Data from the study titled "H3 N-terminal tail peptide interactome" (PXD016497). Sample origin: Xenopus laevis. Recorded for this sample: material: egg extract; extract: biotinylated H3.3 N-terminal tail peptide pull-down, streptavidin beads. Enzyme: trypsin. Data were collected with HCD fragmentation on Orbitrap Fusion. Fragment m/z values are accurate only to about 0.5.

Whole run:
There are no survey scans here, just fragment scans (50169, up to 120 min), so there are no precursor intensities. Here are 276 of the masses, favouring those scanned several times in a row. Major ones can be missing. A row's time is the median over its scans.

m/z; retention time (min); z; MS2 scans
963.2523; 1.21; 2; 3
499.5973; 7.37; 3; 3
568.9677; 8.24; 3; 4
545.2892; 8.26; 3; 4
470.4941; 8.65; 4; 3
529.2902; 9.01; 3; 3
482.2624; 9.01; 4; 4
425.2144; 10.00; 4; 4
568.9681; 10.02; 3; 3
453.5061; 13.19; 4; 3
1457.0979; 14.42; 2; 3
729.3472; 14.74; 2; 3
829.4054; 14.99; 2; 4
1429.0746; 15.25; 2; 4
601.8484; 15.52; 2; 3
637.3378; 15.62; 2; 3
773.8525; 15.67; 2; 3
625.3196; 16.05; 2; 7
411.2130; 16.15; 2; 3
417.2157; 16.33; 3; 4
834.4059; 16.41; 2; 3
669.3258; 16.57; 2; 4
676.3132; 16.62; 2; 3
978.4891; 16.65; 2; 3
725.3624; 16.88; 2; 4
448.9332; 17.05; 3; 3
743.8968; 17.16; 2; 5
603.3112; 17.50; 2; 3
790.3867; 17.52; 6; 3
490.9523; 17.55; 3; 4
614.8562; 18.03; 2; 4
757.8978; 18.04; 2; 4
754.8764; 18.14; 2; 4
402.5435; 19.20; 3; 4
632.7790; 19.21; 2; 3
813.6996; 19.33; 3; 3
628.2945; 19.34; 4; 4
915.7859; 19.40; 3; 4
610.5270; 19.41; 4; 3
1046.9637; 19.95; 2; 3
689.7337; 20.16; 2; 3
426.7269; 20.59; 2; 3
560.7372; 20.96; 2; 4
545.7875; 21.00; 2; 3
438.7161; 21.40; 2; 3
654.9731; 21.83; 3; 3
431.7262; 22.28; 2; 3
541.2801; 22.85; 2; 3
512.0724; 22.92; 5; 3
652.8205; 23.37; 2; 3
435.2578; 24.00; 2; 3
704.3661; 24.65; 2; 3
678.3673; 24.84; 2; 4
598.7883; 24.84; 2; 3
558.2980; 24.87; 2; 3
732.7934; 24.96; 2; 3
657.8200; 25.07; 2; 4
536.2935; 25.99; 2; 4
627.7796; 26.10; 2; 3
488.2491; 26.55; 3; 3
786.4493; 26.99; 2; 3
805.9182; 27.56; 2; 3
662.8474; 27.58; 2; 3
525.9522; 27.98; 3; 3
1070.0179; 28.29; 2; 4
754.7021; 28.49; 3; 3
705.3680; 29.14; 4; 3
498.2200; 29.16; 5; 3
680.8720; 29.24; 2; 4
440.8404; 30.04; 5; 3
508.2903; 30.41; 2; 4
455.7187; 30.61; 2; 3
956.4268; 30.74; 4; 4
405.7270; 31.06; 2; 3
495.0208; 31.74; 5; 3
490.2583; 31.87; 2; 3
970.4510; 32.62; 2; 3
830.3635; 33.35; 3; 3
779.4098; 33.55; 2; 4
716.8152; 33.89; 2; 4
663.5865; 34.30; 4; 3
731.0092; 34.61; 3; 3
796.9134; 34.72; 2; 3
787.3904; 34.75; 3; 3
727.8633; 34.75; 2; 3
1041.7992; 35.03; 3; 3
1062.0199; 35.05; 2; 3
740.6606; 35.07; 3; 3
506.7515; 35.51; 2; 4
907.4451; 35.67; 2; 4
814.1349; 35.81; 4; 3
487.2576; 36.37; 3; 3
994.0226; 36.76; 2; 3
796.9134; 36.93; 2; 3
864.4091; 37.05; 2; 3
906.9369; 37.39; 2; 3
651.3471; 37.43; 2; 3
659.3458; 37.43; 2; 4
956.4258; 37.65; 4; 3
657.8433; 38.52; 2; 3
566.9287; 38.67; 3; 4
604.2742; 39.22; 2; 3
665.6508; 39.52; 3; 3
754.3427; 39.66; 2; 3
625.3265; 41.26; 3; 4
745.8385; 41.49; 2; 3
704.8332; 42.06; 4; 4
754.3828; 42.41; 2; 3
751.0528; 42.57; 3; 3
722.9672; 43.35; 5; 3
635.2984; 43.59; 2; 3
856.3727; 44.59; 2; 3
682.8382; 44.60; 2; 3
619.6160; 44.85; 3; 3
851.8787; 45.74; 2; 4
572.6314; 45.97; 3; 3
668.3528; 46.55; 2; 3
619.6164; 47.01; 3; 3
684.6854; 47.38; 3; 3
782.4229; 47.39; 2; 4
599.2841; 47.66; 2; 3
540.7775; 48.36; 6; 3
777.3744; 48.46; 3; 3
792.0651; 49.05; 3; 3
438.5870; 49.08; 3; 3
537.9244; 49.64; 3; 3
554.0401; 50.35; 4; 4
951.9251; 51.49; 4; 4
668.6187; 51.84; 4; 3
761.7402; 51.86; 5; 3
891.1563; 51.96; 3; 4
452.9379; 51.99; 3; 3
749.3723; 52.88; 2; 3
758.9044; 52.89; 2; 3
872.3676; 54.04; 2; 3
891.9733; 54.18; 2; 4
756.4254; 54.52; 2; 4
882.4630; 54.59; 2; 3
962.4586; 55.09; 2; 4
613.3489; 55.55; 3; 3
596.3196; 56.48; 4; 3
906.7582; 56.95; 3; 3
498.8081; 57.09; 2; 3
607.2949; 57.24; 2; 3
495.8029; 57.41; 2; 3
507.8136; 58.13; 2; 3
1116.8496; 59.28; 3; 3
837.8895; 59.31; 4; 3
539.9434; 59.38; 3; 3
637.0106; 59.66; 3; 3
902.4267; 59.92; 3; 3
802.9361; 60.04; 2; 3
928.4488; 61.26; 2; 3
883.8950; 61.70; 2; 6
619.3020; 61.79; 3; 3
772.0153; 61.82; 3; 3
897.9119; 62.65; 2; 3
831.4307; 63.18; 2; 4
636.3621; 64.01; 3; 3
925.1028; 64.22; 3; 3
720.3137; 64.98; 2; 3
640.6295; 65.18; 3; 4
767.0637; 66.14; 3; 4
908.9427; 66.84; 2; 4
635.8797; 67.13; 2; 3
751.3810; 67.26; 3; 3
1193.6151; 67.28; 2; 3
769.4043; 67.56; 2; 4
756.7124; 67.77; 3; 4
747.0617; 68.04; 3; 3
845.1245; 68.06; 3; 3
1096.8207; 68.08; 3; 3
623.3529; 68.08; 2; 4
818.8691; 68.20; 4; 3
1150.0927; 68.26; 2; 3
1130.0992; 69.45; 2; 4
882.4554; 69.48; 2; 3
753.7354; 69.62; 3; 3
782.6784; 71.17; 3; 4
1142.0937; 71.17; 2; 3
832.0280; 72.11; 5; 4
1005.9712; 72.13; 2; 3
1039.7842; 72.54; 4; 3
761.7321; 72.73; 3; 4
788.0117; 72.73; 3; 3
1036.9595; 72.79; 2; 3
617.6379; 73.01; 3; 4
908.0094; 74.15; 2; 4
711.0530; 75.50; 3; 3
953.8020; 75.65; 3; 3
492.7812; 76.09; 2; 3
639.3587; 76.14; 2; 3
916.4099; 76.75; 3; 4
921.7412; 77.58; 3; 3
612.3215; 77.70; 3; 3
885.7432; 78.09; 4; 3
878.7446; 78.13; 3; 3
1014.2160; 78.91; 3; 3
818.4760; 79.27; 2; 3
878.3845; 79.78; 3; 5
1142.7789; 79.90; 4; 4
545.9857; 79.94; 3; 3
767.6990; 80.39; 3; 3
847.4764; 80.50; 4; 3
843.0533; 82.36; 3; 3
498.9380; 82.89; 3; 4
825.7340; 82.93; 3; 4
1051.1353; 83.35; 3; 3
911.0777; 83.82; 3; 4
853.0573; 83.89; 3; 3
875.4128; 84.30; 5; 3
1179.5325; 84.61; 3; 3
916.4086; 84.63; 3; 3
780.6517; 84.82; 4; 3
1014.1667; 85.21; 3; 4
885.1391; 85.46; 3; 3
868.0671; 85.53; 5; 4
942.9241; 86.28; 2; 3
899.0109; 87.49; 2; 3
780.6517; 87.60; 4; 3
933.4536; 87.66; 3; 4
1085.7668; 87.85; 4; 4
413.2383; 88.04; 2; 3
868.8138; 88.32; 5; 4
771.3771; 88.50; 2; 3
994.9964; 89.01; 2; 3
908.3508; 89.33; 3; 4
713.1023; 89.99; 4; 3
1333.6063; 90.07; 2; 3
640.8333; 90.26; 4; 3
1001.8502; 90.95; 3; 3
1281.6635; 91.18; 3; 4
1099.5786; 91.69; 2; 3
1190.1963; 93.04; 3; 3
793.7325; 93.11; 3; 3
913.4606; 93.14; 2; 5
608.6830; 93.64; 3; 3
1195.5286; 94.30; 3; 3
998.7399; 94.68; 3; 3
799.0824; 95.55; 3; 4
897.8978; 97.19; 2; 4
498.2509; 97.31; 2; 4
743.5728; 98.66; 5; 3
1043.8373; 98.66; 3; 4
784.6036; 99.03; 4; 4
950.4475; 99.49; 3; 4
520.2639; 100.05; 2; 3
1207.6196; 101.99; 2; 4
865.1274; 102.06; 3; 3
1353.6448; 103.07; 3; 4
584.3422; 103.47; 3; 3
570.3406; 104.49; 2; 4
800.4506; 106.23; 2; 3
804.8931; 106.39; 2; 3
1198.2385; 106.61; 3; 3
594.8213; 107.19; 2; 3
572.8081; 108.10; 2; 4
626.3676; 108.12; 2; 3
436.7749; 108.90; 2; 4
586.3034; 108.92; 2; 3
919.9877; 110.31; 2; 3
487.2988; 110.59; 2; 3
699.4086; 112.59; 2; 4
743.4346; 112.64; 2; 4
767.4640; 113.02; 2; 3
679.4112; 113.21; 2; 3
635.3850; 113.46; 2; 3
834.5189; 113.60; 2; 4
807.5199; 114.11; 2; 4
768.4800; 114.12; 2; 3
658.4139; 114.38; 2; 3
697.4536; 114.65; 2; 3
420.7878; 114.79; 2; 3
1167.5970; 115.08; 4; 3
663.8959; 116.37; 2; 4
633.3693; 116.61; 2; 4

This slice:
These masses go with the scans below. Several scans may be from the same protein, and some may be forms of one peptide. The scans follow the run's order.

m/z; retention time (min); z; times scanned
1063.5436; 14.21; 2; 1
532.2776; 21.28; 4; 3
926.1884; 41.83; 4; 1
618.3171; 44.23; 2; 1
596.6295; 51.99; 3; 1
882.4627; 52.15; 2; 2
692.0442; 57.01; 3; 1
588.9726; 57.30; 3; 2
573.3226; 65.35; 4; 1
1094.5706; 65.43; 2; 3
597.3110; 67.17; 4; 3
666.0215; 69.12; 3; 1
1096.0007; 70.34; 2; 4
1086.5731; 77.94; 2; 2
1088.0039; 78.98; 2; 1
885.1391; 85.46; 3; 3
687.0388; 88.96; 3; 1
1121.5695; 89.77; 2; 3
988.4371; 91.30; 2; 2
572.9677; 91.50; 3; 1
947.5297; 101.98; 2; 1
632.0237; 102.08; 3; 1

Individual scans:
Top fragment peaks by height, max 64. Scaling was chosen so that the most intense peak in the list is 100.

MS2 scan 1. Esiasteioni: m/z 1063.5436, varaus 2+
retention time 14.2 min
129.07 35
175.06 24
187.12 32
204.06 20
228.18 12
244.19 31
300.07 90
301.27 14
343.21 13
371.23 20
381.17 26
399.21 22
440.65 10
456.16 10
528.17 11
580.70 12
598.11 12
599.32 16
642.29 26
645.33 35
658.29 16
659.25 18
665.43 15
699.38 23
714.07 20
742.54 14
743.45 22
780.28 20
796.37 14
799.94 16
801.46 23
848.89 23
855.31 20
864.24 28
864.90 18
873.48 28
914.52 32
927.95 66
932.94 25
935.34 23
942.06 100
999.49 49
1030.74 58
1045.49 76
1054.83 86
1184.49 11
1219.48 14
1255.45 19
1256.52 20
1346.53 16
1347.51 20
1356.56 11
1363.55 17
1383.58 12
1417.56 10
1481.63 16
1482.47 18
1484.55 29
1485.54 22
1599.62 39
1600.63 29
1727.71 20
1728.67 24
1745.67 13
Fragment ions: 244.19 -> y2, 528.17 -> y4, 665.43 -> y5, 796.37 -> y6, 1184.49 -> y9, 1255.45 -> y10, 1383.58 -> y11, 1484.55 -> y12, 1599.62 -> y13, 1727.71 -> y14, 187.12 -> b2, 300.07 -> b3, 399.21 -> b4, 642.29 -> b6, 743.45 -> b7, 1745.67 -> b15, 873.48 -> b15^2, 942.06 -> b16^2, 129.07 -> y1-H2O, 1728.67 -> b15-NH3, 371.23 -> a4, 381.17 -> y3 or b4-H2O, 1054.83 -> precursor-H2O^2, 1485.54 -> y12 13C, 1600.63 -> y13 13C
Likeliest peptide: SVLVKDTQAMKEMHFHPK - 99%
Source protein: Pyruvate carboxylase (LOC108715122, A0A1L8GCZ4)

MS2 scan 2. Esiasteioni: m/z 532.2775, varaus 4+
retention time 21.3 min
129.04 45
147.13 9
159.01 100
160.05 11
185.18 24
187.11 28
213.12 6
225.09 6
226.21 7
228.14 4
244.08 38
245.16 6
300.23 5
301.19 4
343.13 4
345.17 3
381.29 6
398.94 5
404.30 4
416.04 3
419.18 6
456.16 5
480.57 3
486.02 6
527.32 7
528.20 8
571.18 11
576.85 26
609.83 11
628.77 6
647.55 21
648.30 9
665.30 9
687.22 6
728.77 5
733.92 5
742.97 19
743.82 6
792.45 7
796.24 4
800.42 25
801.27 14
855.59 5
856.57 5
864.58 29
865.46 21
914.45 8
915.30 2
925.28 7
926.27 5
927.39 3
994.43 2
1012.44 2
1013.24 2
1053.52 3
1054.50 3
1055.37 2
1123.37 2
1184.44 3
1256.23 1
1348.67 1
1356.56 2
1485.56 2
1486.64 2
The same neutral mass as scan 1, in a different charge state, but 7 min later. Shared peaks include that scan's b2, b3, y2, y5, y6 and y9.
Fragment ions: 147.13 -> y1, 244.08 -> y2, 665.30 -> y5, 796.24 -> y6, 925.28 -> y7, 1053.52 -> y8, 1184.44 -> y9, 742.97 -> y12^2, 800.42 -> y13^2, 609.83 -> y15^3, 647.55 -> y16^3, 187.11 -> b2, 300.23 -> b3, 527.32 -> b5, 129.04 -> y1-H2O, 733.92 -> y12-H2O^2, 159.01 -> a2, 576.85 -> y14^3 or b15-H2O^3, 864.58 -> y14^2 or b15-H2O^2, 926.27 -> y7 13C
Likeliest peptide: SVLVKDTQAMKEMHFHPK - 99%
Source protein: Pyruvate carboxylase (LOC108715122, A0A1L8GCZ4)

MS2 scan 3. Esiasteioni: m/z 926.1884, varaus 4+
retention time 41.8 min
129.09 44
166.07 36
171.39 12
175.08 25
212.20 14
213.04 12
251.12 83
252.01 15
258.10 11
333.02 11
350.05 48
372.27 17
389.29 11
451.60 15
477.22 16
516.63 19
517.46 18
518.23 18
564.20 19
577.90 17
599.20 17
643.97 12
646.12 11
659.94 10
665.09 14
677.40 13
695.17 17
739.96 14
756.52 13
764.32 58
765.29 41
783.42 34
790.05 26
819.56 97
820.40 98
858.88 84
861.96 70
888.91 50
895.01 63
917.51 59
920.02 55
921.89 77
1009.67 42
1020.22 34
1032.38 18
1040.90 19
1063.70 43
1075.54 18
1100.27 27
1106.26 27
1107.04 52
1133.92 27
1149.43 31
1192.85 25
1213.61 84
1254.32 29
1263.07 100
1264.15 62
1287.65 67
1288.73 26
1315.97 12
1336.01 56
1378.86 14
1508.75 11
Fragment ions: 175.08 -> y1, 333.02 -> y3, 477.22 -> y5, 564.20 -> y6, 677.40 -> y7, 764.32 -> y8, 1032.38 -> y10, 783.42 -> y21^3, 1287.65 -> y23^2, 858.88 -> y23^3, 1020.22 -> y27^3, 1106.26 -> y29^3, 258.10 -> b2, 451.60 -> b7^2, 1336.01 -> b22^2, 921.89 -> precursor-H2O^4
Likeliest peptide: KEKEEEELLPESERPEMLSEQEHMSISGSSAR - 90%
Source protein: Poly(U)-binding-splicing factor PUF60 isoform X1 (puf60.L, A0A8J0VKP7)

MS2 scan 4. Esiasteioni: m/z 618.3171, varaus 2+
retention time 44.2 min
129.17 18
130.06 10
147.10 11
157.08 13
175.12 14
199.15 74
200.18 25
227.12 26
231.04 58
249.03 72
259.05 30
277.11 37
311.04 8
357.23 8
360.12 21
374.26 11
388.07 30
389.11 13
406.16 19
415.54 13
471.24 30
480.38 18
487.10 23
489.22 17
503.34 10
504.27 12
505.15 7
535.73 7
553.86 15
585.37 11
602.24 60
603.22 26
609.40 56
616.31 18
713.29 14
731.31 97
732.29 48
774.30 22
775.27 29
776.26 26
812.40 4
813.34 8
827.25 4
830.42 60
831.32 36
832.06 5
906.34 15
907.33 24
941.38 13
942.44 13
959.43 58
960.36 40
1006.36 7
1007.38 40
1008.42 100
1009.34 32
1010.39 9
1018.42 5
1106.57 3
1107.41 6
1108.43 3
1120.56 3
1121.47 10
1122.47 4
Fragment ions: 147.10 -> y1, 360.12 -> y3, 489.22 -> y4, 602.24 -> y5, 731.31 -> y6, 830.42 -> y7, 959.43 -> y8, 480.38 -> y8^2, 1106.57 -> y9, 553.86 -> y9^2, 277.11 -> b2, 406.16 -> b3, 505.15 -> b4, 713.29 -> y6-H2O, 357.23 -> y6-H2O^2, 812.40 -> y7-H2O, 813.34 -> y7-NH3, 942.44 -> y8-NH3, 259.05 -> b2-H2O, 388.07 -> b3-H2O, 487.10 -> b4-H2O, 249.03 -> a2, 471.24 -> y4-H2O or y8-H2O^2, 609.40 -> precursor-H2O^2, 603.22 -> y5 13C, 732.29 -> y6 13C, 831.32 -> y7 13C, 960.36 -> y8 13C
Likeliest peptide: EFEVELERGK - 99%
Source protein: Pyruvate carboxylase (LOC108715122, A0A1L8GCZ4)

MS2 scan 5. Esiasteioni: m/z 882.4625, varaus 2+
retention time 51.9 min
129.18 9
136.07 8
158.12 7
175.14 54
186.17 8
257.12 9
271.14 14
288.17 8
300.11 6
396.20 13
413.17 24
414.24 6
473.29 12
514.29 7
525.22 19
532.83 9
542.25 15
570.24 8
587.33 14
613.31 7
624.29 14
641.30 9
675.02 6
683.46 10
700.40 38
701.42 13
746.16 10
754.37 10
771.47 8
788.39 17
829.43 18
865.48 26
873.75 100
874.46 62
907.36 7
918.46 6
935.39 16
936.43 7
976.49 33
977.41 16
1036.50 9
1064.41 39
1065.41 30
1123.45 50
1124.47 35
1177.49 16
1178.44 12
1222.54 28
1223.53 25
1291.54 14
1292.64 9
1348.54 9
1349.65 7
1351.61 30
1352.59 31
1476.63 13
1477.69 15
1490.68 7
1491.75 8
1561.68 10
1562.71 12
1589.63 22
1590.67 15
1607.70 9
Fragment ions: 175.14 -> y1, 288.17 -> y2, 473.29 -> y4, 587.33 -> y5, 700.40 -> y6, 829.43 -> y7, 976.49 -> y8, 1123.45 -> y9, 1222.54 -> y10, 1351.61 -> y11, 754.37 -> y12^2, 257.12 -> b3, 413.17 -> b4, 542.25 -> b5, 641.30 -> b6, 788.39 -> b7, 935.39 -> b8, 1064.41 -> b9, 532.83 -> b9^2, 1177.49 -> b10, 1291.54 -> b11, 1348.54 -> b12, 675.02 -> b12^2, 1476.63 -> b13, 1589.63 -> b14, 158.12 -> y1-NH3, 271.14 -> y2-NH3, 570.24 -> y5-NH3, 1490.68 -> y12-NH3, 396.20 -> b4-NH3, 525.22 -> b5-NH3, 624.29 -> b6-NH3, 771.47 -> b7-NH3, 918.46 -> b8-NH3, 514.29 -> a5, 613.31 -> a6, 907.36 -> a8, 1036.50 -> a9, 873.75 -> precursor-H2O^2, 414.24 -> b4 13C, 701.42 -> y6 13C, 936.43 -> b8 13C, 977.41 -> y8 13C, 1065.41 -> b9 13C, 1124.47 -> y9 13C, 1178.44 -> b10 13C, 1223.53 -> y10 13C, 1292.64 -> b11 13C, 1349.65 -> b12 13C, 1352.59 -> y11 13C, 1590.67 -> b14 13C
Likeliest peptide: AGQREVFFELNGQLR - 99%
Source protein: Pyruvate carboxylase (LOC108715122, A0A1L8GCZ4)

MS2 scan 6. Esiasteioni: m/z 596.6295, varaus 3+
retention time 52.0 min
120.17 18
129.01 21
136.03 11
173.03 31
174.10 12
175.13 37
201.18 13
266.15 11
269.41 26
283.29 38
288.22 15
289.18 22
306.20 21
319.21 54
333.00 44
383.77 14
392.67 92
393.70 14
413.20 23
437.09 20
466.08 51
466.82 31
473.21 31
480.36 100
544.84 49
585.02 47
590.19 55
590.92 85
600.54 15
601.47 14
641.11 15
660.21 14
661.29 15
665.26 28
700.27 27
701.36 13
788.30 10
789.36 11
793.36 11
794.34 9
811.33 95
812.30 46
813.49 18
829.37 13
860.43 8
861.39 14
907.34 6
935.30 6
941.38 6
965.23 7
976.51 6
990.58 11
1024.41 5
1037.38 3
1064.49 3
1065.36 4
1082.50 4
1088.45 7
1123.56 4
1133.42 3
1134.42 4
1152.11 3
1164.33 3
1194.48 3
Compared with scan 5, this peptide measures about 23.96 Da heavier. The peaks in common include scan 5's b4, y1, y2, y4, y6, y7, y8 and y9. Shifted by that mass, divided by the ion's charge: that scan's b6 to 665.26, b9 to 1088.45, b9^2 to 544.84.
Fragment ions: 175.13 -> y1, 288.22 -> y2, 473.21 -> y4, 700.27 -> y6, 829.37 -> y7, 976.51 -> y8, 1123.56 -> y9, 129.01 -> b2, 413.20 -> b4, 665.26 -> b6, 333.00 -> b6^2, 480.36 -> b8^2, 1088.45 -> b9, 544.84 -> b9^2, 941.38 -> b8-H2O, 590.92 -> precursor-H2O^3, 120.17 -> imm(F), 701.36 -> y6 13C
Likeliest peptide: AGQREVFFELNGQLR with an aluminium ion in place of three protons (+23.958 Da) (unlocalised) - 90%
Source protein: Pyruvate carboxylase (LOC108715122, A0A1L8GCZ4)

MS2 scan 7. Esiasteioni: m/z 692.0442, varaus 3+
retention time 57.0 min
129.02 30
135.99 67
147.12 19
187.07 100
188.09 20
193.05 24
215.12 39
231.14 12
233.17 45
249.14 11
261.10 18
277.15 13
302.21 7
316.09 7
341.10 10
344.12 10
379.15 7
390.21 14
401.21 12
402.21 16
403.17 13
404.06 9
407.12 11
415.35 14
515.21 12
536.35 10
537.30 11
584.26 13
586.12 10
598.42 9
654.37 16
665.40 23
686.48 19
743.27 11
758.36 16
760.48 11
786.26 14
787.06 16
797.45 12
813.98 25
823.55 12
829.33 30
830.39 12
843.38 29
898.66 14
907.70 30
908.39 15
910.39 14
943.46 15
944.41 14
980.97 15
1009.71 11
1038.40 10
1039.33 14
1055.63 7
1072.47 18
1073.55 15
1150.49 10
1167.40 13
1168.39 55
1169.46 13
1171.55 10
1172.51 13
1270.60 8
Fragment ions: 402.21 -> y4, 829.33 -> y8, 415.35 -> y8^2, 1072.47 -> y10, 1171.55 -> y11, 586.12 -> y11^2, 1270.60 -> y12, 743.27 -> y14^2, 843.38 -> y16^2, 907.70 -> y17^2, 980.97 -> y18^2, 261.10 -> b2, 390.21 -> b3, 1055.63 -> y10-NH3, 233.17 -> a2, 786.26 -> y15^2 or b7-H2O, 830.39 -> y8 13C, 1073.55 -> y10 13C
Likeliest peptide: LFEISDVVVKDPSKDVGAR - 99%
Source protein: Phenylalanine--tRNA ligase beta subunit (farsb.L, Q7T0M8)

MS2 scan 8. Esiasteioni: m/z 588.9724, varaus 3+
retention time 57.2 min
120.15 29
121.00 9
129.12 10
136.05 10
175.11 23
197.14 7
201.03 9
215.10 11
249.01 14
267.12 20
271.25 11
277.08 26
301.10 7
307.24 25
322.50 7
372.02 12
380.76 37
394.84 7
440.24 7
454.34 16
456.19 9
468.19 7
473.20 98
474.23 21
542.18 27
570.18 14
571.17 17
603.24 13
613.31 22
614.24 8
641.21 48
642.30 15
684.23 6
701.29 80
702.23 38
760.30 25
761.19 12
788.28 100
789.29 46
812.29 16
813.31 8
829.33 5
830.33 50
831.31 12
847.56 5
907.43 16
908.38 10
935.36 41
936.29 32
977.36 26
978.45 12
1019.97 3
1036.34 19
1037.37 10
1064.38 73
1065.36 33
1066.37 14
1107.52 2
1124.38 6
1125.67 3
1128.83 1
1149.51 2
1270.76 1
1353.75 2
Relative to scan 5, this peptide measures about 0.98 Da heavier. Recurring here: that scan's b5, b6, b7, b8, b9, y1 and y4.
Fragment ions: 175.11 -> y1, 473.20 -> y4, 701.29 -> y6, 830.33 -> y7, 977.36 -> y8, 1124.38 -> y9, 847.56 -> y14^2, 542.18 -> b5, 641.21 -> b6, 788.28 -> b7, 394.84 -> b7^2, 935.36 -> b8, 468.19 -> b8^2, 1064.38 -> b9, 456.19 -> y4-NH3, 570.18 -> y5-H2O, 571.17 -> y5-NH3, 684.23 -> y6-NH3, 812.29 -> y7-H2O, 603.24 -> y10-H2O^2, 129.12 -> b2 or b3^2, 474.23 -> y4 13C, 642.30 -> b6 13C, 702.23 -> y6 13C, 789.29 -> b7 13C, 831.31 -> y7 13C, 978.45 -> y8 13C, 1065.36 -> b9 13C
Likeliest peptide: AGQREVFFELN(+0.98)GQLR - 95%
Source protein: Pyruvate carboxylase (LOC108715122, A0A1L8GCZ4)

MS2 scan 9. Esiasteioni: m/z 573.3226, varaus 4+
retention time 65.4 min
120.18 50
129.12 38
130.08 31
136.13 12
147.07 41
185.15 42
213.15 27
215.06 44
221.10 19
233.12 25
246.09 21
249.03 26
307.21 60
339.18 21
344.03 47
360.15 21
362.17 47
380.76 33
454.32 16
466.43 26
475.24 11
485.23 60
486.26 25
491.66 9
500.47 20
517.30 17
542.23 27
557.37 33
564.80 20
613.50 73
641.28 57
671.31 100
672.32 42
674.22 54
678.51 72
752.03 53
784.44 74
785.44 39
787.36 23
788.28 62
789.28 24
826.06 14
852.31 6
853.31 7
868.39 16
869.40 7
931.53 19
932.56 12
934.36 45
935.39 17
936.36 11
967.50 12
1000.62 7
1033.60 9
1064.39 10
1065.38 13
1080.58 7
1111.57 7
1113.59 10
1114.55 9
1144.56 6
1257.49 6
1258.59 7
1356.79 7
Against scan 5, the neutral mass is about 526.35 Da heavier. Shared peaks include that scan's b5, b6, b7 and b9. Moved by the same mass: scan 5's y5 to 1113.59 (y10 here).
Fragment ions: 147.07 -> y1, 246.09 -> y2, 500.47 -> y9^2, 1113.59 -> y10, 557.37 -> y10^2, 678.51 -> y12^2, 752.03 -> y13^2, 542.23 -> b5, 641.28 -> b6, 788.28 -> b7, 1064.39 -> b9, 129.12 -> b2 or y1-H2O, 120.18 -> imm(F), 789.28 -> b7 13C, 1114.55 -> y10 13C
Likeliest peptide: AGQREVFFELNGQLRSVLVK - 99%
Source protein: Pyruvate carboxylase (LOC108715122, A0A1L8GCZ4)

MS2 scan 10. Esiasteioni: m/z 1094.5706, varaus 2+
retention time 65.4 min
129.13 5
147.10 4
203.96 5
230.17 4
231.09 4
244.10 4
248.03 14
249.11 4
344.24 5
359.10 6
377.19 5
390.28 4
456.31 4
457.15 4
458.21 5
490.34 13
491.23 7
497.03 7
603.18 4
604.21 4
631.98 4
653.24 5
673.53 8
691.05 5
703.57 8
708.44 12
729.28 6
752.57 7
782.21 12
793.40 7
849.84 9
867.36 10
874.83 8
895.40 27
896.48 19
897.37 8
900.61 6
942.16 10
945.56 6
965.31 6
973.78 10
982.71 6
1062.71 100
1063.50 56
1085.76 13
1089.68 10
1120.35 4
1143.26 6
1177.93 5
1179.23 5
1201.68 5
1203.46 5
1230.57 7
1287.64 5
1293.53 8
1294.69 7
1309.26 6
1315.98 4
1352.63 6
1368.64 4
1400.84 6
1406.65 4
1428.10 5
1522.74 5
Fragment ions: 147.10 -> y1, 248.03 -> y2, 377.19 -> y3, 490.34 -> y4, 603.18 -> y5, 1293.53 -> y11, 1406.65 -> y12, 973.78 -> y18^2, 456.31 -> b4, 782.21 -> b8, 895.40 -> b9, 1089.68 -> b11, 849.84 -> b16^2, 129.13 -> y1-H2O, 230.17 -> y2-H2O, 359.10 -> y3-H2O, 653.24 -> a7, 867.36 -> a9 or y16^2, 1085.76 -> precursor-H2O^2, 896.48 -> b9 13C, 1294.69 -> y11 13C
Likeliest peptide: IEGRPGATLPPM(+15.99)DFSILETK - 99%
Source protein: Pyruvate carboxylase (LOC108715122, A0A1L8GCZ4)

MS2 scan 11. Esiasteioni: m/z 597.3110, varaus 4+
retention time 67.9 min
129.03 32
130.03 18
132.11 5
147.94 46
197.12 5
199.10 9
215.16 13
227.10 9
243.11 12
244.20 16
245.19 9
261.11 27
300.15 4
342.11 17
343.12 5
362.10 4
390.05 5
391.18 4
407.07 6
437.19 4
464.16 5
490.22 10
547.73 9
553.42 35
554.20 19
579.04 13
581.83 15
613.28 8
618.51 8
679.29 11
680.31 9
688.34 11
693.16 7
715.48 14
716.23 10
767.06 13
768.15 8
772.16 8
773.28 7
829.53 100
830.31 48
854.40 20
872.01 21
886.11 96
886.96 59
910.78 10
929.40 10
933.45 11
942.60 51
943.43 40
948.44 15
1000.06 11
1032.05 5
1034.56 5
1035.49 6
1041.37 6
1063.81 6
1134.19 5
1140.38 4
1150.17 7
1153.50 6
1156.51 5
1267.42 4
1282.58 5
Fragment ions: 147.94 -> y1, 261.11 -> y2, 390.05 -> y3, 490.22 -> b4, 618.51 -> b5, 715.48 -> b6, 679.29 -> b11^2, 772.16 -> b13^2, 829.53 -> b14^2, 553.42 -> b14^3, 886.11 -> b15^2, 942.60 -> b16^2, 1063.81 -> b18^2, 243.11 -> y2-H2O, 933.45 -> b16-H2O^2
Likeliest peptide: KVYVKPDM(+15.99)HLEGEDLLLEIE - 99%
Source protein: Pyruvate carboxylase (LOC108715122, A0A1L8GCZ4)

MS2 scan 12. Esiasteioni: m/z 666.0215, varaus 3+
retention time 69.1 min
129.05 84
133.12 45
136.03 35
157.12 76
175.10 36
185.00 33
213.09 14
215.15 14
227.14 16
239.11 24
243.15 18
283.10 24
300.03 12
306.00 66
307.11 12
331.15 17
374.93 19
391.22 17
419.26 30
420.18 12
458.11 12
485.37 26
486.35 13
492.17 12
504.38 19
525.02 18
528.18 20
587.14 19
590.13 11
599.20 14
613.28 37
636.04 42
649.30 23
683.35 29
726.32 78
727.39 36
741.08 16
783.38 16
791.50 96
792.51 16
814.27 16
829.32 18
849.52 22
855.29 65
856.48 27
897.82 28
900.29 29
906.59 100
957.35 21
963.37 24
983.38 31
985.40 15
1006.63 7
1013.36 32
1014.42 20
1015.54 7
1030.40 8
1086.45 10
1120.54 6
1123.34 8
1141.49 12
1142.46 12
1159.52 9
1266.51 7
Fragment ions: 175.10 -> y1, 243.15 -> y3^2, 613.28 -> y4, 726.32 -> y5, 855.29 -> y6, 983.38 -> y7, 492.17 -> y7^2, 791.50 -> y12^2, 906.59 -> y14^2, 963.37 -> y15^2, 185.00 -> b2, 300.03 -> b3, 528.18 -> b5, 900.29 -> b8, 1013.36 -> b9, 1141.49 -> b10, 636.04 -> b11^2, 683.35 -> b12-H2O^2, 157.12 -> a2 or y1-H2O, 136.03 -> imm(Y), 727.39 -> y5 13C, 856.48 -> y6 13C, 1014.42 -> b9 13C
Likeliest peptide: ALDDIRESIKELQFYR - 99%
Source protein: Oligoribonuclease, mitochondrial (LOC496097, Q5PPS2)

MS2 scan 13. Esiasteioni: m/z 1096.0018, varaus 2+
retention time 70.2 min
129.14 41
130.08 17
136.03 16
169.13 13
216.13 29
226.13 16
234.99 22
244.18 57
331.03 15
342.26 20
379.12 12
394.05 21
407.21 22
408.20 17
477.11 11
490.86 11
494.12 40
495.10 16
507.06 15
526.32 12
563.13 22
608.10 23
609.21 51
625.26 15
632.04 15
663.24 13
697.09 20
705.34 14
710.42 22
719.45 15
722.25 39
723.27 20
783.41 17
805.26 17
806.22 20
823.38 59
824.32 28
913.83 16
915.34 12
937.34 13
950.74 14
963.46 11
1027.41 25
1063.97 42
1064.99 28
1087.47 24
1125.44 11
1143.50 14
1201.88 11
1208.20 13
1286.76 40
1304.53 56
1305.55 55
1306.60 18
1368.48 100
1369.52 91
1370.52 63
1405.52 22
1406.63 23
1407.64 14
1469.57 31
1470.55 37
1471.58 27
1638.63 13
Fragment ions: 244.18 -> y2, 407.21 -> y3, 625.26 -> y5, 783.41 -> y7, 1027.41 -> y9, 1368.48 -> y12, 1469.57 -> y13, 216.13 -> b2, 379.12 -> b3, 494.12 -> b4, 609.21 -> b5, 722.25 -> b6, 823.38 -> b7, 129.14 -> y1-H2O, 226.13 -> y2-H2O, 1125.44 -> y10-NH3, 477.11 -> b4-NH3, 805.26 -> b7-H2O, 806.22 -> b7-NH3, 136.03 -> imm(Y), 495.10 -> b4 13C, 723.27 -> b6 13C, 824.32 -> b7 13C, 1369.52 -> y12 13C
Likeliest peptide: SKYDDITPEDIMSAAM(+15.99)YPK - 99%
Source protein: Pyruvate carboxylase (LOC108715122, A0A1L8GCZ4)

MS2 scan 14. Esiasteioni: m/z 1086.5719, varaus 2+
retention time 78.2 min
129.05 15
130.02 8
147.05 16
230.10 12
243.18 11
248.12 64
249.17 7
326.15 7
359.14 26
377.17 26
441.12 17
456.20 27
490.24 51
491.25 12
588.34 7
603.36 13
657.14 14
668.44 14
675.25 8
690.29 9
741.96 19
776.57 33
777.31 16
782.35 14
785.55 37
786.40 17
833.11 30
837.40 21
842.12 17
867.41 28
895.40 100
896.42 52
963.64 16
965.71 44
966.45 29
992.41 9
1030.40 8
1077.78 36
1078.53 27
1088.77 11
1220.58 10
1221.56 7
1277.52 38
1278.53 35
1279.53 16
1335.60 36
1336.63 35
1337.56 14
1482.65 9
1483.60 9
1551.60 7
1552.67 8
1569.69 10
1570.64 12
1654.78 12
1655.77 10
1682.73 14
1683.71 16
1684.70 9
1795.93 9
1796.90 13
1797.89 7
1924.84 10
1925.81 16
Relative to scan 10, the neutral mass is about 16.00 Da lighter. Shared peaks include that scan's b4, b8, b9, y1, y2, y3, y4 and y5. Moved by the same mass, divided by the ion's charge: scan 10's b16^2 to 842.12, y11 to 1277.52, y18^2 to 965.71.
Fragment ions: 147.05 -> y1, 248.12 -> y2, 377.17 -> y3, 490.24 -> y4, 603.36 -> y5, 690.29 -> y6, 837.40 -> y7, 1277.52 -> y11, 965.71 -> y18^2, 1030.40 -> y19^2, 243.18 -> b2, 456.20 -> b4, 782.35 -> b8, 895.40 -> b9, 992.41 -> b10, 1220.58 -> b12, 1335.60 -> b13, 668.44 -> b13^2, 1482.65 -> b14, 741.96 -> b14^2, 1569.69 -> b15, 785.55 -> b15^2, 1682.73 -> b16, 842.12 -> b16^2, 1795.93 -> b17, 1924.84 -> b18, 129.05 -> y1-H2O, 230.10 -> y2-H2O, 359.14 -> y3-H2O, 1551.60 -> b15-H2O, 1552.67 -> b15-NH3, 867.41 -> a9, 1654.78 -> a16, 1077.78 -> precursor-H2O^2, 1078.53 -> precursor-NH3^2, 491.25 -> y4 13C, 896.42 -> b9 13C, 1221.56 -> b12 13C, 1278.53 -> y11 13C, 1336.63 -> b13 13C, 1483.60 -> b14 13C, 1570.64 -> b15 13C, 1683.71 -> b16 13C
Likeliest peptide: IEGRPGATLPPMDFSILETK - 99%
Source protein: Pyruvate carboxylase (LOC108715122, A0A1L8GCZ4)

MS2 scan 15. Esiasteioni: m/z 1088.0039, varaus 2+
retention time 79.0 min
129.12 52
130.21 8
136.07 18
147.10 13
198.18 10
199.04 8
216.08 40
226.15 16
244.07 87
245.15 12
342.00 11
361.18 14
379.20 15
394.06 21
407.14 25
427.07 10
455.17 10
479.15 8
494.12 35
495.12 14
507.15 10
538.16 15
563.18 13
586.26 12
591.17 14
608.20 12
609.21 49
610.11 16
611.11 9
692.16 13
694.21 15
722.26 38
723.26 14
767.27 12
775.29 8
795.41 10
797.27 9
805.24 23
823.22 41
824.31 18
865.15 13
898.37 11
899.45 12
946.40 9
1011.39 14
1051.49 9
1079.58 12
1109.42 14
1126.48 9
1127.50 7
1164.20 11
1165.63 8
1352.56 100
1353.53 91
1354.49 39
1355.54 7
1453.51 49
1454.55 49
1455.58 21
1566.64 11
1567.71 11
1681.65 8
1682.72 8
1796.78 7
Relative to scan 13, this peptide measures about 16.00 Da lighter. Recurring here: scan 13's b2, b3, b4, b6, b7, y2 and y3. Shifted by that mass: scan 13's y7 to 767.27, y9 to 1011.39, y12 to 1352.56, y13 to 1453.51.
Fragment ions: 147.10 -> y1, 244.07 -> y2, 407.14 -> y3, 538.16 -> y4, 767.27 -> y7, 898.37 -> y8, 1011.39 -> y9, 1126.48 -> y10, 1352.56 -> y12, 1453.51 -> y13, 1681.65 -> y15, 1796.78 -> y16, 216.08 -> b2, 379.20 -> b3, 494.12 -> b4, 722.26 -> b6, 823.22 -> b7, 129.12 -> y1-H2O, 226.15 -> y2-H2O, 1109.42 -> y10-NH3, 198.18 -> b2-H2O, 361.18 -> b3-H2O, 805.24 -> b7-H2O, 694.21 -> a6, 591.17 -> b5-H2O or y5-H2O, 609.21 -> y5 or b5, 1566.64 -> y14 or b14, 136.07 -> imm(Y), 495.12 -> b4 13C, 723.26 -> b6 13C, 824.31 -> b7 13C, 1127.50 -> y10 13C, 1353.53 -> y12 13C, 1454.55 -> y13 13C, 1682.72 -> y15 13C
Likeliest peptide: SKYDDITPEDIMSAAMYPK - 99%
Source protein: Pyruvate carboxylase (LOC108715122, A0A1L8GCZ4)

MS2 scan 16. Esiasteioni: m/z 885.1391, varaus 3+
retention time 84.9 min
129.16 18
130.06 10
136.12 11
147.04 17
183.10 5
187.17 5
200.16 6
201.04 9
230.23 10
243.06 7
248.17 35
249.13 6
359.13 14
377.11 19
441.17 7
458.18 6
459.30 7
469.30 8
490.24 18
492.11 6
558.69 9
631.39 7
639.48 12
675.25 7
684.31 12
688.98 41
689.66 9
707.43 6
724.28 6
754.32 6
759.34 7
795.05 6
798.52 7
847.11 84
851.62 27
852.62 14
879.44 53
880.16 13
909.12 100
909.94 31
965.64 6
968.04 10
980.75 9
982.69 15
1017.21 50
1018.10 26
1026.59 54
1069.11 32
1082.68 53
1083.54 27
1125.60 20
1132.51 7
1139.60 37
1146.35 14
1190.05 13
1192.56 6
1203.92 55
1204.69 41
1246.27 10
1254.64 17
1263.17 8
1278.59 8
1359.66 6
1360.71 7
Against scan 14, this peptide measures about 481.27 Da heavier. Shared peaks include scan 14's y1, y2, y3, y4 and y18^2. Shifted by that mass, divided by the ion's charge: that scan's b2 to 724.28 (b6 here), b13^2 to 909.12 (b17^2 here), b14^2 to 982.69 (b18^2 here), b16^2 to 1082.68 (b20^2 here).
Fragment ions: 147.04 -> y1, 248.17 -> y2, 377.11 -> y3, 490.24 -> y4, 1083.54 -> y9, 639.48 -> y11^2, 965.64 -> y18^2, 847.11 -> y23^3, 724.28 -> b6, 469.30 -> b8^2, 688.98 -> b13^2, 851.62 -> b16^2, 909.12 -> b17^2, 982.69 -> b18^2, 684.31 -> b19^3, 1082.68 -> b20^2, 1139.60 -> b21^2, 1203.92 -> b22^2, 1254.64 -> b23^2, 129.16 -> y1-H2O, 359.13 -> y3-H2O, 707.43 -> b6-NH3, 1359.66 -> b13-NH3, 1017.21 -> b19-H2O^2, 201.04 -> a2, 879.44 -> precursor-H2O^3, 1360.71 -> b13-NH3 13C
Likeliest peptide: DLPRIEGRPGATLPPMDFSILETK - 90%
Source protein: Pyruvate carboxylase (LOC108715122, A0A1L8GCZ4)

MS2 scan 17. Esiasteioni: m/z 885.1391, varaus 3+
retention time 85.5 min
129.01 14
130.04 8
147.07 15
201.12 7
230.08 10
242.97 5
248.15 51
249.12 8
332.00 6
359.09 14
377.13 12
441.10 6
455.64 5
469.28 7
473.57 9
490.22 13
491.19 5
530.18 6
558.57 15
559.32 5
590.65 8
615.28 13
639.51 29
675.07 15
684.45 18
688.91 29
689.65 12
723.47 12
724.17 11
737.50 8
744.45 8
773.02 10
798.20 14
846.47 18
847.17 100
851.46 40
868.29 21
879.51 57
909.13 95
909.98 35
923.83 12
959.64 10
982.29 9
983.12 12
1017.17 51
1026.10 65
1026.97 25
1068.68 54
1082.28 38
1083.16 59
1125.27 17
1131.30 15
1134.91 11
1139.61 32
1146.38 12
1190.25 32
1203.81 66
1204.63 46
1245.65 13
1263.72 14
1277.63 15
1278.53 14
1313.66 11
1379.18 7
The same precursor as scan 16. The peaks in common include scan 16's b21^2, b22^2, y1, y2, y3, y4, y11^2 and y23^3.
Fragment ions: 147.07 -> y1, 248.15 -> y2, 377.13 -> y3, 490.22 -> y4, 1277.63 -> y11, 639.51 -> y11^2, 847.17 -> y23^3, 469.28 -> b8^2, 1263.72 -> b12, 688.91 -> b13^2, 851.46 -> b16^2, 909.13 -> b17^2, 982.29 -> b18^2, 1026.10 -> b19^2, 684.45 -> b19^3, 1082.28 -> b20^2, 1139.61 -> b21^2, 1203.81 -> b22^2, 129.01 -> y1-H2O, 230.08 -> y2-H2O, 359.09 -> y3-H2O, 773.02 -> y14-H2O^2, 1017.17 -> b19-H2O^2, 201.12 -> a2, 737.50 -> b14^2 or y13-H2O^2, 879.51 -> precursor-H2O^3, 491.19 -> y4 13C, 1278.53 -> y11 13C
Likeliest peptide: DLPRIEGRPGATLPPMDFSILETK - 99%
Source protein: Pyruvate carboxylase (LOC108715122, A0A1L8GCZ4)

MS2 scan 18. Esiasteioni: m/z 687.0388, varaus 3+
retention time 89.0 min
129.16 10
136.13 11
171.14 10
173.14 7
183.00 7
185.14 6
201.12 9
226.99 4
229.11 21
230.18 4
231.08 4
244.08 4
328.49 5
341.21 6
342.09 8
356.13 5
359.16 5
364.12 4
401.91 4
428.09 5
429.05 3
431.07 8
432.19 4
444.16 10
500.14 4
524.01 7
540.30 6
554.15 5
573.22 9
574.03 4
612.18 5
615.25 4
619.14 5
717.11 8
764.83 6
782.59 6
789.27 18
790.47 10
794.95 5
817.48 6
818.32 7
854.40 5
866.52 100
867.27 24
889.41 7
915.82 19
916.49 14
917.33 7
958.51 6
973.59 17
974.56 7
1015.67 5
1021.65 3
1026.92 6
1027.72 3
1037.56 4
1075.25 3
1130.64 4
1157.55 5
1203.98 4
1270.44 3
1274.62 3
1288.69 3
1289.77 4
Fragment ions: 444.16 -> y4, 573.22 -> y5, 789.27 -> y7, 1015.67 -> y9, 1130.64 -> y10, 782.59 -> y13^2, 866.52 -> y15^2, 915.82 -> y16^2, 973.59 -> y17^2, 229.11 -> b2, 1157.55 -> b10, 1270.44 -> b11, 717.11 -> y12-NH3^2, 201.12 -> a2, 136.13 -> imm(Y), 574.03 -> y5 13C
Likeliest peptide: IDVPANRYDLLCIEGLVR - 99%
Source protein: Phenylalanine--tRNA ligase beta subunit (farsb.L, Q7T0M8)

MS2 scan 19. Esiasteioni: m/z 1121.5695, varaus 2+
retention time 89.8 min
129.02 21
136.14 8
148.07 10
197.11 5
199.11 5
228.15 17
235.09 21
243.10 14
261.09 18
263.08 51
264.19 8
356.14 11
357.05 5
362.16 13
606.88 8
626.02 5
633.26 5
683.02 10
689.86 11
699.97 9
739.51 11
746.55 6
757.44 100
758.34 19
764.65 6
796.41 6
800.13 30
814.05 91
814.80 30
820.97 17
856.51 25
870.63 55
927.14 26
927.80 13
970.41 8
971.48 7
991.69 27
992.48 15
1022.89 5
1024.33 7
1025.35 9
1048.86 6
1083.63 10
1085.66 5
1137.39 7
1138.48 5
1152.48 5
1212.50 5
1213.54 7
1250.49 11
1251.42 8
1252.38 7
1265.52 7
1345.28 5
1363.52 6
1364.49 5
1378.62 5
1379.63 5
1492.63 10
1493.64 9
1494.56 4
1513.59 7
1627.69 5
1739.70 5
Against scan 11, this peptide measures about 144.09 Da lighter. Shared peaks include scan 11's y1 and y2. Shifted by that mass, divided by the ion's charge: that scan's b11^2 to 606.88 (b10^2 here), b13^2 to 699.97 (b12^2 here), b14^2 to 757.44 (b13^2 here), b15^2 to 814.05 (b14^2 here), b16^2 to 870.63 (b15^2 here).
Fragment ions: 148.07 -> y1, 261.09 -> y2, 263.08 -> b2, 362.16 -> b3, 970.41 -> b8, 1083.63 -> b9, 1212.50 -> b10, 606.88 -> b10^2, 699.97 -> b12^2, 1513.59 -> b13, 757.44 -> b13^2, 814.05 -> b14^2, 1739.70 -> b15, 870.63 -> b15^2, 927.14 -> b16^2, 991.69 -> b17^2, 243.10 -> y2-H2O, 235.09 -> a2, 136.14 -> imm(Y)
Likeliest peptide: VYVKPDMHLEGEDLLLEIE - 99%
Source protein: Pyruvate carboxylase (LOC108715122, A0A1L8GCZ4)

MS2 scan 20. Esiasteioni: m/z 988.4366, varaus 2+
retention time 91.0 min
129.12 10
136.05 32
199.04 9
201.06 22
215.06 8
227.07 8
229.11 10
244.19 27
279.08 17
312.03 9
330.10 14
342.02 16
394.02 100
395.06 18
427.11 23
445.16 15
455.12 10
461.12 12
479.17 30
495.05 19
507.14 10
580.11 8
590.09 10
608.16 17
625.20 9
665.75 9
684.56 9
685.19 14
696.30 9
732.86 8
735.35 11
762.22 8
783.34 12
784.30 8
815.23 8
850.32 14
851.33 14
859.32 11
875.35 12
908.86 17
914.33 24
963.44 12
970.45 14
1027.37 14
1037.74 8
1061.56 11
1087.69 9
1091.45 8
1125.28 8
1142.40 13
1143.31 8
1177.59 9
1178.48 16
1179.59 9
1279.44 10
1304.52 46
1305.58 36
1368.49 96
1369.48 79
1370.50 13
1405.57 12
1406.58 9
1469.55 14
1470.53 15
Relative to scan 13, this peptide measures about 215.13 Da lighter. The peaks in common include that scan's y2, y5, y7, y9, y12 and y13. Moved by the same mass: that scan's b4 to 279.08 (b2 here), b5 to 394.02 (b3 here), b6 to 507.14 (b4 here), b7 to 608.16 (b5 here).
Fragment ions: 244.19 -> y2, 625.20 -> y5, 696.30 -> y6, 783.34 -> y7, 914.33 -> y8, 1027.37 -> y9, 1142.40 -> y10, 1368.49 -> y12, 1469.55 -> y13, 735.35 -> y13^2, 279.08 -> b2, 394.02 -> b3, 507.14 -> b4, 608.16 -> b5, 227.07 -> y2-NH3, 590.09 -> b5-H2O, 479.17 -> a4, 580.11 -> a5, 395.06 -> b3 13C, 1143.31 -> y10 13C, 1369.48 -> y12 13C, 1470.53 -> y13 13C
Likeliest peptide: YDDITPEDIMSAAM(+15.99)YPK - 99%
Source protein: Pyruvate carboxylase (LOC108715122, A0A1L8GCZ4)

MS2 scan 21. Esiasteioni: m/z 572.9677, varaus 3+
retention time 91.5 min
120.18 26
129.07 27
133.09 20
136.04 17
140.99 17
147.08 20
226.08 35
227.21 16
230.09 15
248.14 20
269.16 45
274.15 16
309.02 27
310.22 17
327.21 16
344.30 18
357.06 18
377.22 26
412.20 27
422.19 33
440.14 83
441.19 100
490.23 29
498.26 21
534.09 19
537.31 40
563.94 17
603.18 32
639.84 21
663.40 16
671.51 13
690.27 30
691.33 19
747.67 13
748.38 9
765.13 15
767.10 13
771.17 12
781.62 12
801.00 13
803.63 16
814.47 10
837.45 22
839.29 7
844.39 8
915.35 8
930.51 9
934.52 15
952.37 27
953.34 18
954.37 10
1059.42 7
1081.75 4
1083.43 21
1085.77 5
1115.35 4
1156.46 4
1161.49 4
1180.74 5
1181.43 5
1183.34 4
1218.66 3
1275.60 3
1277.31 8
Relative to scan 14, the neutral mass is about 455.25 Da lighter. The peaks in common include that scan's y1, y2, y3, y4, y5, y6 and y7. Moved by the same mass, divided by the ion's charge: scan 14's b8 to 327.21 (b4 here), b9 to 440.14 (b5 here), b10 to 537.31 (b6 here), b13^2 to 441.19 (b9^2 here).
Fragment ions: 147.08 -> y1, 248.14 -> y2, 377.22 -> y3, 490.23 -> y4, 603.18 -> y5, 690.27 -> y6, 837.45 -> y7, 952.37 -> y8, 1083.43 -> y9, 1180.74 -> y10, 226.08 -> b3, 327.21 -> b4, 440.14 -> b5, 537.31 -> b6, 269.16 -> b6^2, 441.19 -> b9^2, 129.07 -> y1-H2O, 230.09 -> y2-H2O, 309.02 -> b4-H2O, 422.19 -> b5-H2O, 412.20 -> a5, 120.18 -> imm(F), 953.34 -> y8 13C
Likeliest peptide: PGATLPPMDFSILETK - 99%
Source protein: Pyruvate carboxylase (LOC108715122, A0A1L8GCZ4)

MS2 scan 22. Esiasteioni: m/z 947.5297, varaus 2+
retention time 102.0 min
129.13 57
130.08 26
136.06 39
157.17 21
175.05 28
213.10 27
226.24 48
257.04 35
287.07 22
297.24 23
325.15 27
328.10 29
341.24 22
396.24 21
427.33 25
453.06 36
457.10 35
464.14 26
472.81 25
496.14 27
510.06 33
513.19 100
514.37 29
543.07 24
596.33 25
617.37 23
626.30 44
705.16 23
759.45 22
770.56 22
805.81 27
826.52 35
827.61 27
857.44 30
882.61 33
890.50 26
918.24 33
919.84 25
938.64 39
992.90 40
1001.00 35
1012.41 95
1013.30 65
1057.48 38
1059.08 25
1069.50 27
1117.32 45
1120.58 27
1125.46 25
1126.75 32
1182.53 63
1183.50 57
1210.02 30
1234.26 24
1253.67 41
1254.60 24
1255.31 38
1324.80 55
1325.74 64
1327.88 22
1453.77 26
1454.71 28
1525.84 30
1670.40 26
Fragment ions: 175.05 -> y1, 513.19 -> y4, 626.30 -> y5, 826.52 -> y7, 1012.41 -> y8, 1125.46 -> y9, 1182.53 -> y10, 1253.67 -> y11, 1324.80 -> y12, 1453.77 -> y13, 157.17 -> y1-H2O, 496.14 -> y4-NH3, 938.64 -> precursor-H2O^2, 514.37 -> y4 13C, 1013.30 -> y8 13C, 1183.50 -> y10 13C, 1254.60 -> y11 13C, 1454.71 -> y13 13C
Likeliest peptide: LGGAAAEAAGIWSIIPLQR - 99%
Source protein: Nucleoside diphosphate kinase, mitochondrial (XELAEV_18045434mg, A0A974C0T0)

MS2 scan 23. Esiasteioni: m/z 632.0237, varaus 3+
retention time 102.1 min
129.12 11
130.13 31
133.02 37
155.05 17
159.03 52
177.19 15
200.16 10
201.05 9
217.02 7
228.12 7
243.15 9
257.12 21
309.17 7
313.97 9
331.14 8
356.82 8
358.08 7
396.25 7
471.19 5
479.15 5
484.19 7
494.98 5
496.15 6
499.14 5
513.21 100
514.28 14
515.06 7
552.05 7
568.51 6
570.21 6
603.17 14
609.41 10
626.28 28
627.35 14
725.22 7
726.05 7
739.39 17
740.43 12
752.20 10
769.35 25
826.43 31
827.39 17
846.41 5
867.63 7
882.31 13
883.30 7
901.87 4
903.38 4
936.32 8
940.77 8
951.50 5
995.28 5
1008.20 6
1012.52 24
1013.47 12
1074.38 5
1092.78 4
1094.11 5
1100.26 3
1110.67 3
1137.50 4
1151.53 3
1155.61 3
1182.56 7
Same neutral mass as scan 22, at another charge and at about the same time. Shared peaks include that scan's y4, y5, y7, y8 and y10.
Fragment ions: 513.21 -> y4, 257.12 -> y4^2, 626.28 -> y5, 313.97 -> y5^2, 739.39 -> y6, 826.43 -> y7, 1012.52 -> y8, 1182.56 -> y10, 228.12 -> b3, 570.21 -> b7, 356.82 -> b9^2, 769.35 -> b10, 882.31 -> b11, 1155.61 -> b13, 1137.50 -> b13-H2O, 200.16 -> a3, 159.03 -> imm(W), 514.28 -> y4 13C, 827.39 -> y7 13C, 883.30 -> b11 13C, 1013.47 -> y8 13C
Likeliest peptide: LGGAAAEAAGIWSIIPLQR - 99%
Source protein: Nucleoside diphosphate kinase, mitochondrial (XELAEV_18045434mg, A0A974C0T0)

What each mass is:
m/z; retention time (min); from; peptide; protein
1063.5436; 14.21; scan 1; SVLVKDTQAMKEMHFHPK; Pyruvate carboxylase (A0A1L8GCZ4)
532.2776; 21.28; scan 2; SVLVKDTQAMKEMHFHPK; Pyruvate carboxylase (A0A1L8GCZ4)
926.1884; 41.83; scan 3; KEKEEEELLPESERPEMLSEQEHMSISGSSAR; puf60.L
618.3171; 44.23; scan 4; EFEVELERGK; Pyruvate carboxylase (A0A1L8GCZ4)
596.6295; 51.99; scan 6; AGQREVFFELNGQLR, carrying an aluminium ion in place of three protons (+23.958 Da) at an undetermined site; Pyruvate carboxylase (A0A1L8GCZ4)
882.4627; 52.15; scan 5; AGQREVFFELNGQLR; Pyruvate carboxylase (A0A1L8GCZ4)
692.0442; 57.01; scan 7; LFEISDVVVKDPSKDVGAR; farsb.L
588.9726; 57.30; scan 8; AGQREVFFELN(+0.98)GQLR; Pyruvate carboxylase (A0A1L8GCZ4)
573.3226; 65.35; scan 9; AGQREVFFELNGQLRSVLVK; Pyruvate carboxylase (A0A1L8GCZ4)
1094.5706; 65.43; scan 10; IEGRPGATLPPM(+15.99)DFSILETK; Pyruvate carboxylase (A0A1L8GCZ4)
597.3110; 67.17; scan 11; KVYVKPDM(+15.99)HLEGEDLLLEIE; Pyruvate carboxylase (A0A1L8GCZ4)
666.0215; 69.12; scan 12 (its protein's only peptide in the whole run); ALDDIRESIKELQFYR; Oligoribonuclease, mitochondrial (Q5PPS2) (rests on one peptide)
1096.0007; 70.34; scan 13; SKYDDITPEDIMSAAM(+15.99)YPK; Pyruvate carboxylase (A0A1L8GCZ4)
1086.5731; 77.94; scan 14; IEGRPGATLPPMDFSILETK; Pyruvate carboxylase (A0A1L8GCZ4)
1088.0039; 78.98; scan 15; SKYDDITPEDIMSAAMYPK; Pyruvate carboxylase (A0A1L8GCZ4)
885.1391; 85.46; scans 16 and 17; DLPRIEGRPGATLPPMDFSILETK; Pyruvate carboxylase (A0A1L8GCZ4)
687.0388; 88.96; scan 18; IDVPANRYDLLCIEGLVR; farsb.L
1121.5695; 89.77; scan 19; VYVKPDMHLEGEDLLLEIE; Pyruvate carboxylase (A0A1L8GCZ4)
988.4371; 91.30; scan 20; YDDITPEDIMSAAM(+15.99)YPK; Pyruvate carboxylase (A0A1L8GCZ4)
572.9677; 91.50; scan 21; PGATLPPMDFSILETK; Pyruvate carboxylase (A0A1L8GCZ4)
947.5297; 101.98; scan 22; LGGAAAEAAGIWSIIPLQR; Nucleoside diphosphate kinase, mitochondrial (A0A974C0T0)
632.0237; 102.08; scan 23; LGGAAAEAAGIWSIIPLQR; Nucleoside diphosphate kinase, mitochondrial (A0A974C0T0)

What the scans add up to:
- Scans 1, 2, 4, 5, 6, 8, 9, 10, 11, 13, 14, 15, 16, 17, 19, 20 and 21: 11 peptides of Pyruvate carboxylase (LOC108715122, A0A1L8GCZ4). These scans cover residues 970-993, 996-1014, 1046-1055, 1070-1102 and 1158-1177 of its 1177 residues.
- Scans 7 and 18: 2 peptides of Phenylalanine--tRNA ligase beta subunit (farsb.L, Q7T0M8). These scans cover residues 65-82 and 475-493 of its 588 residues.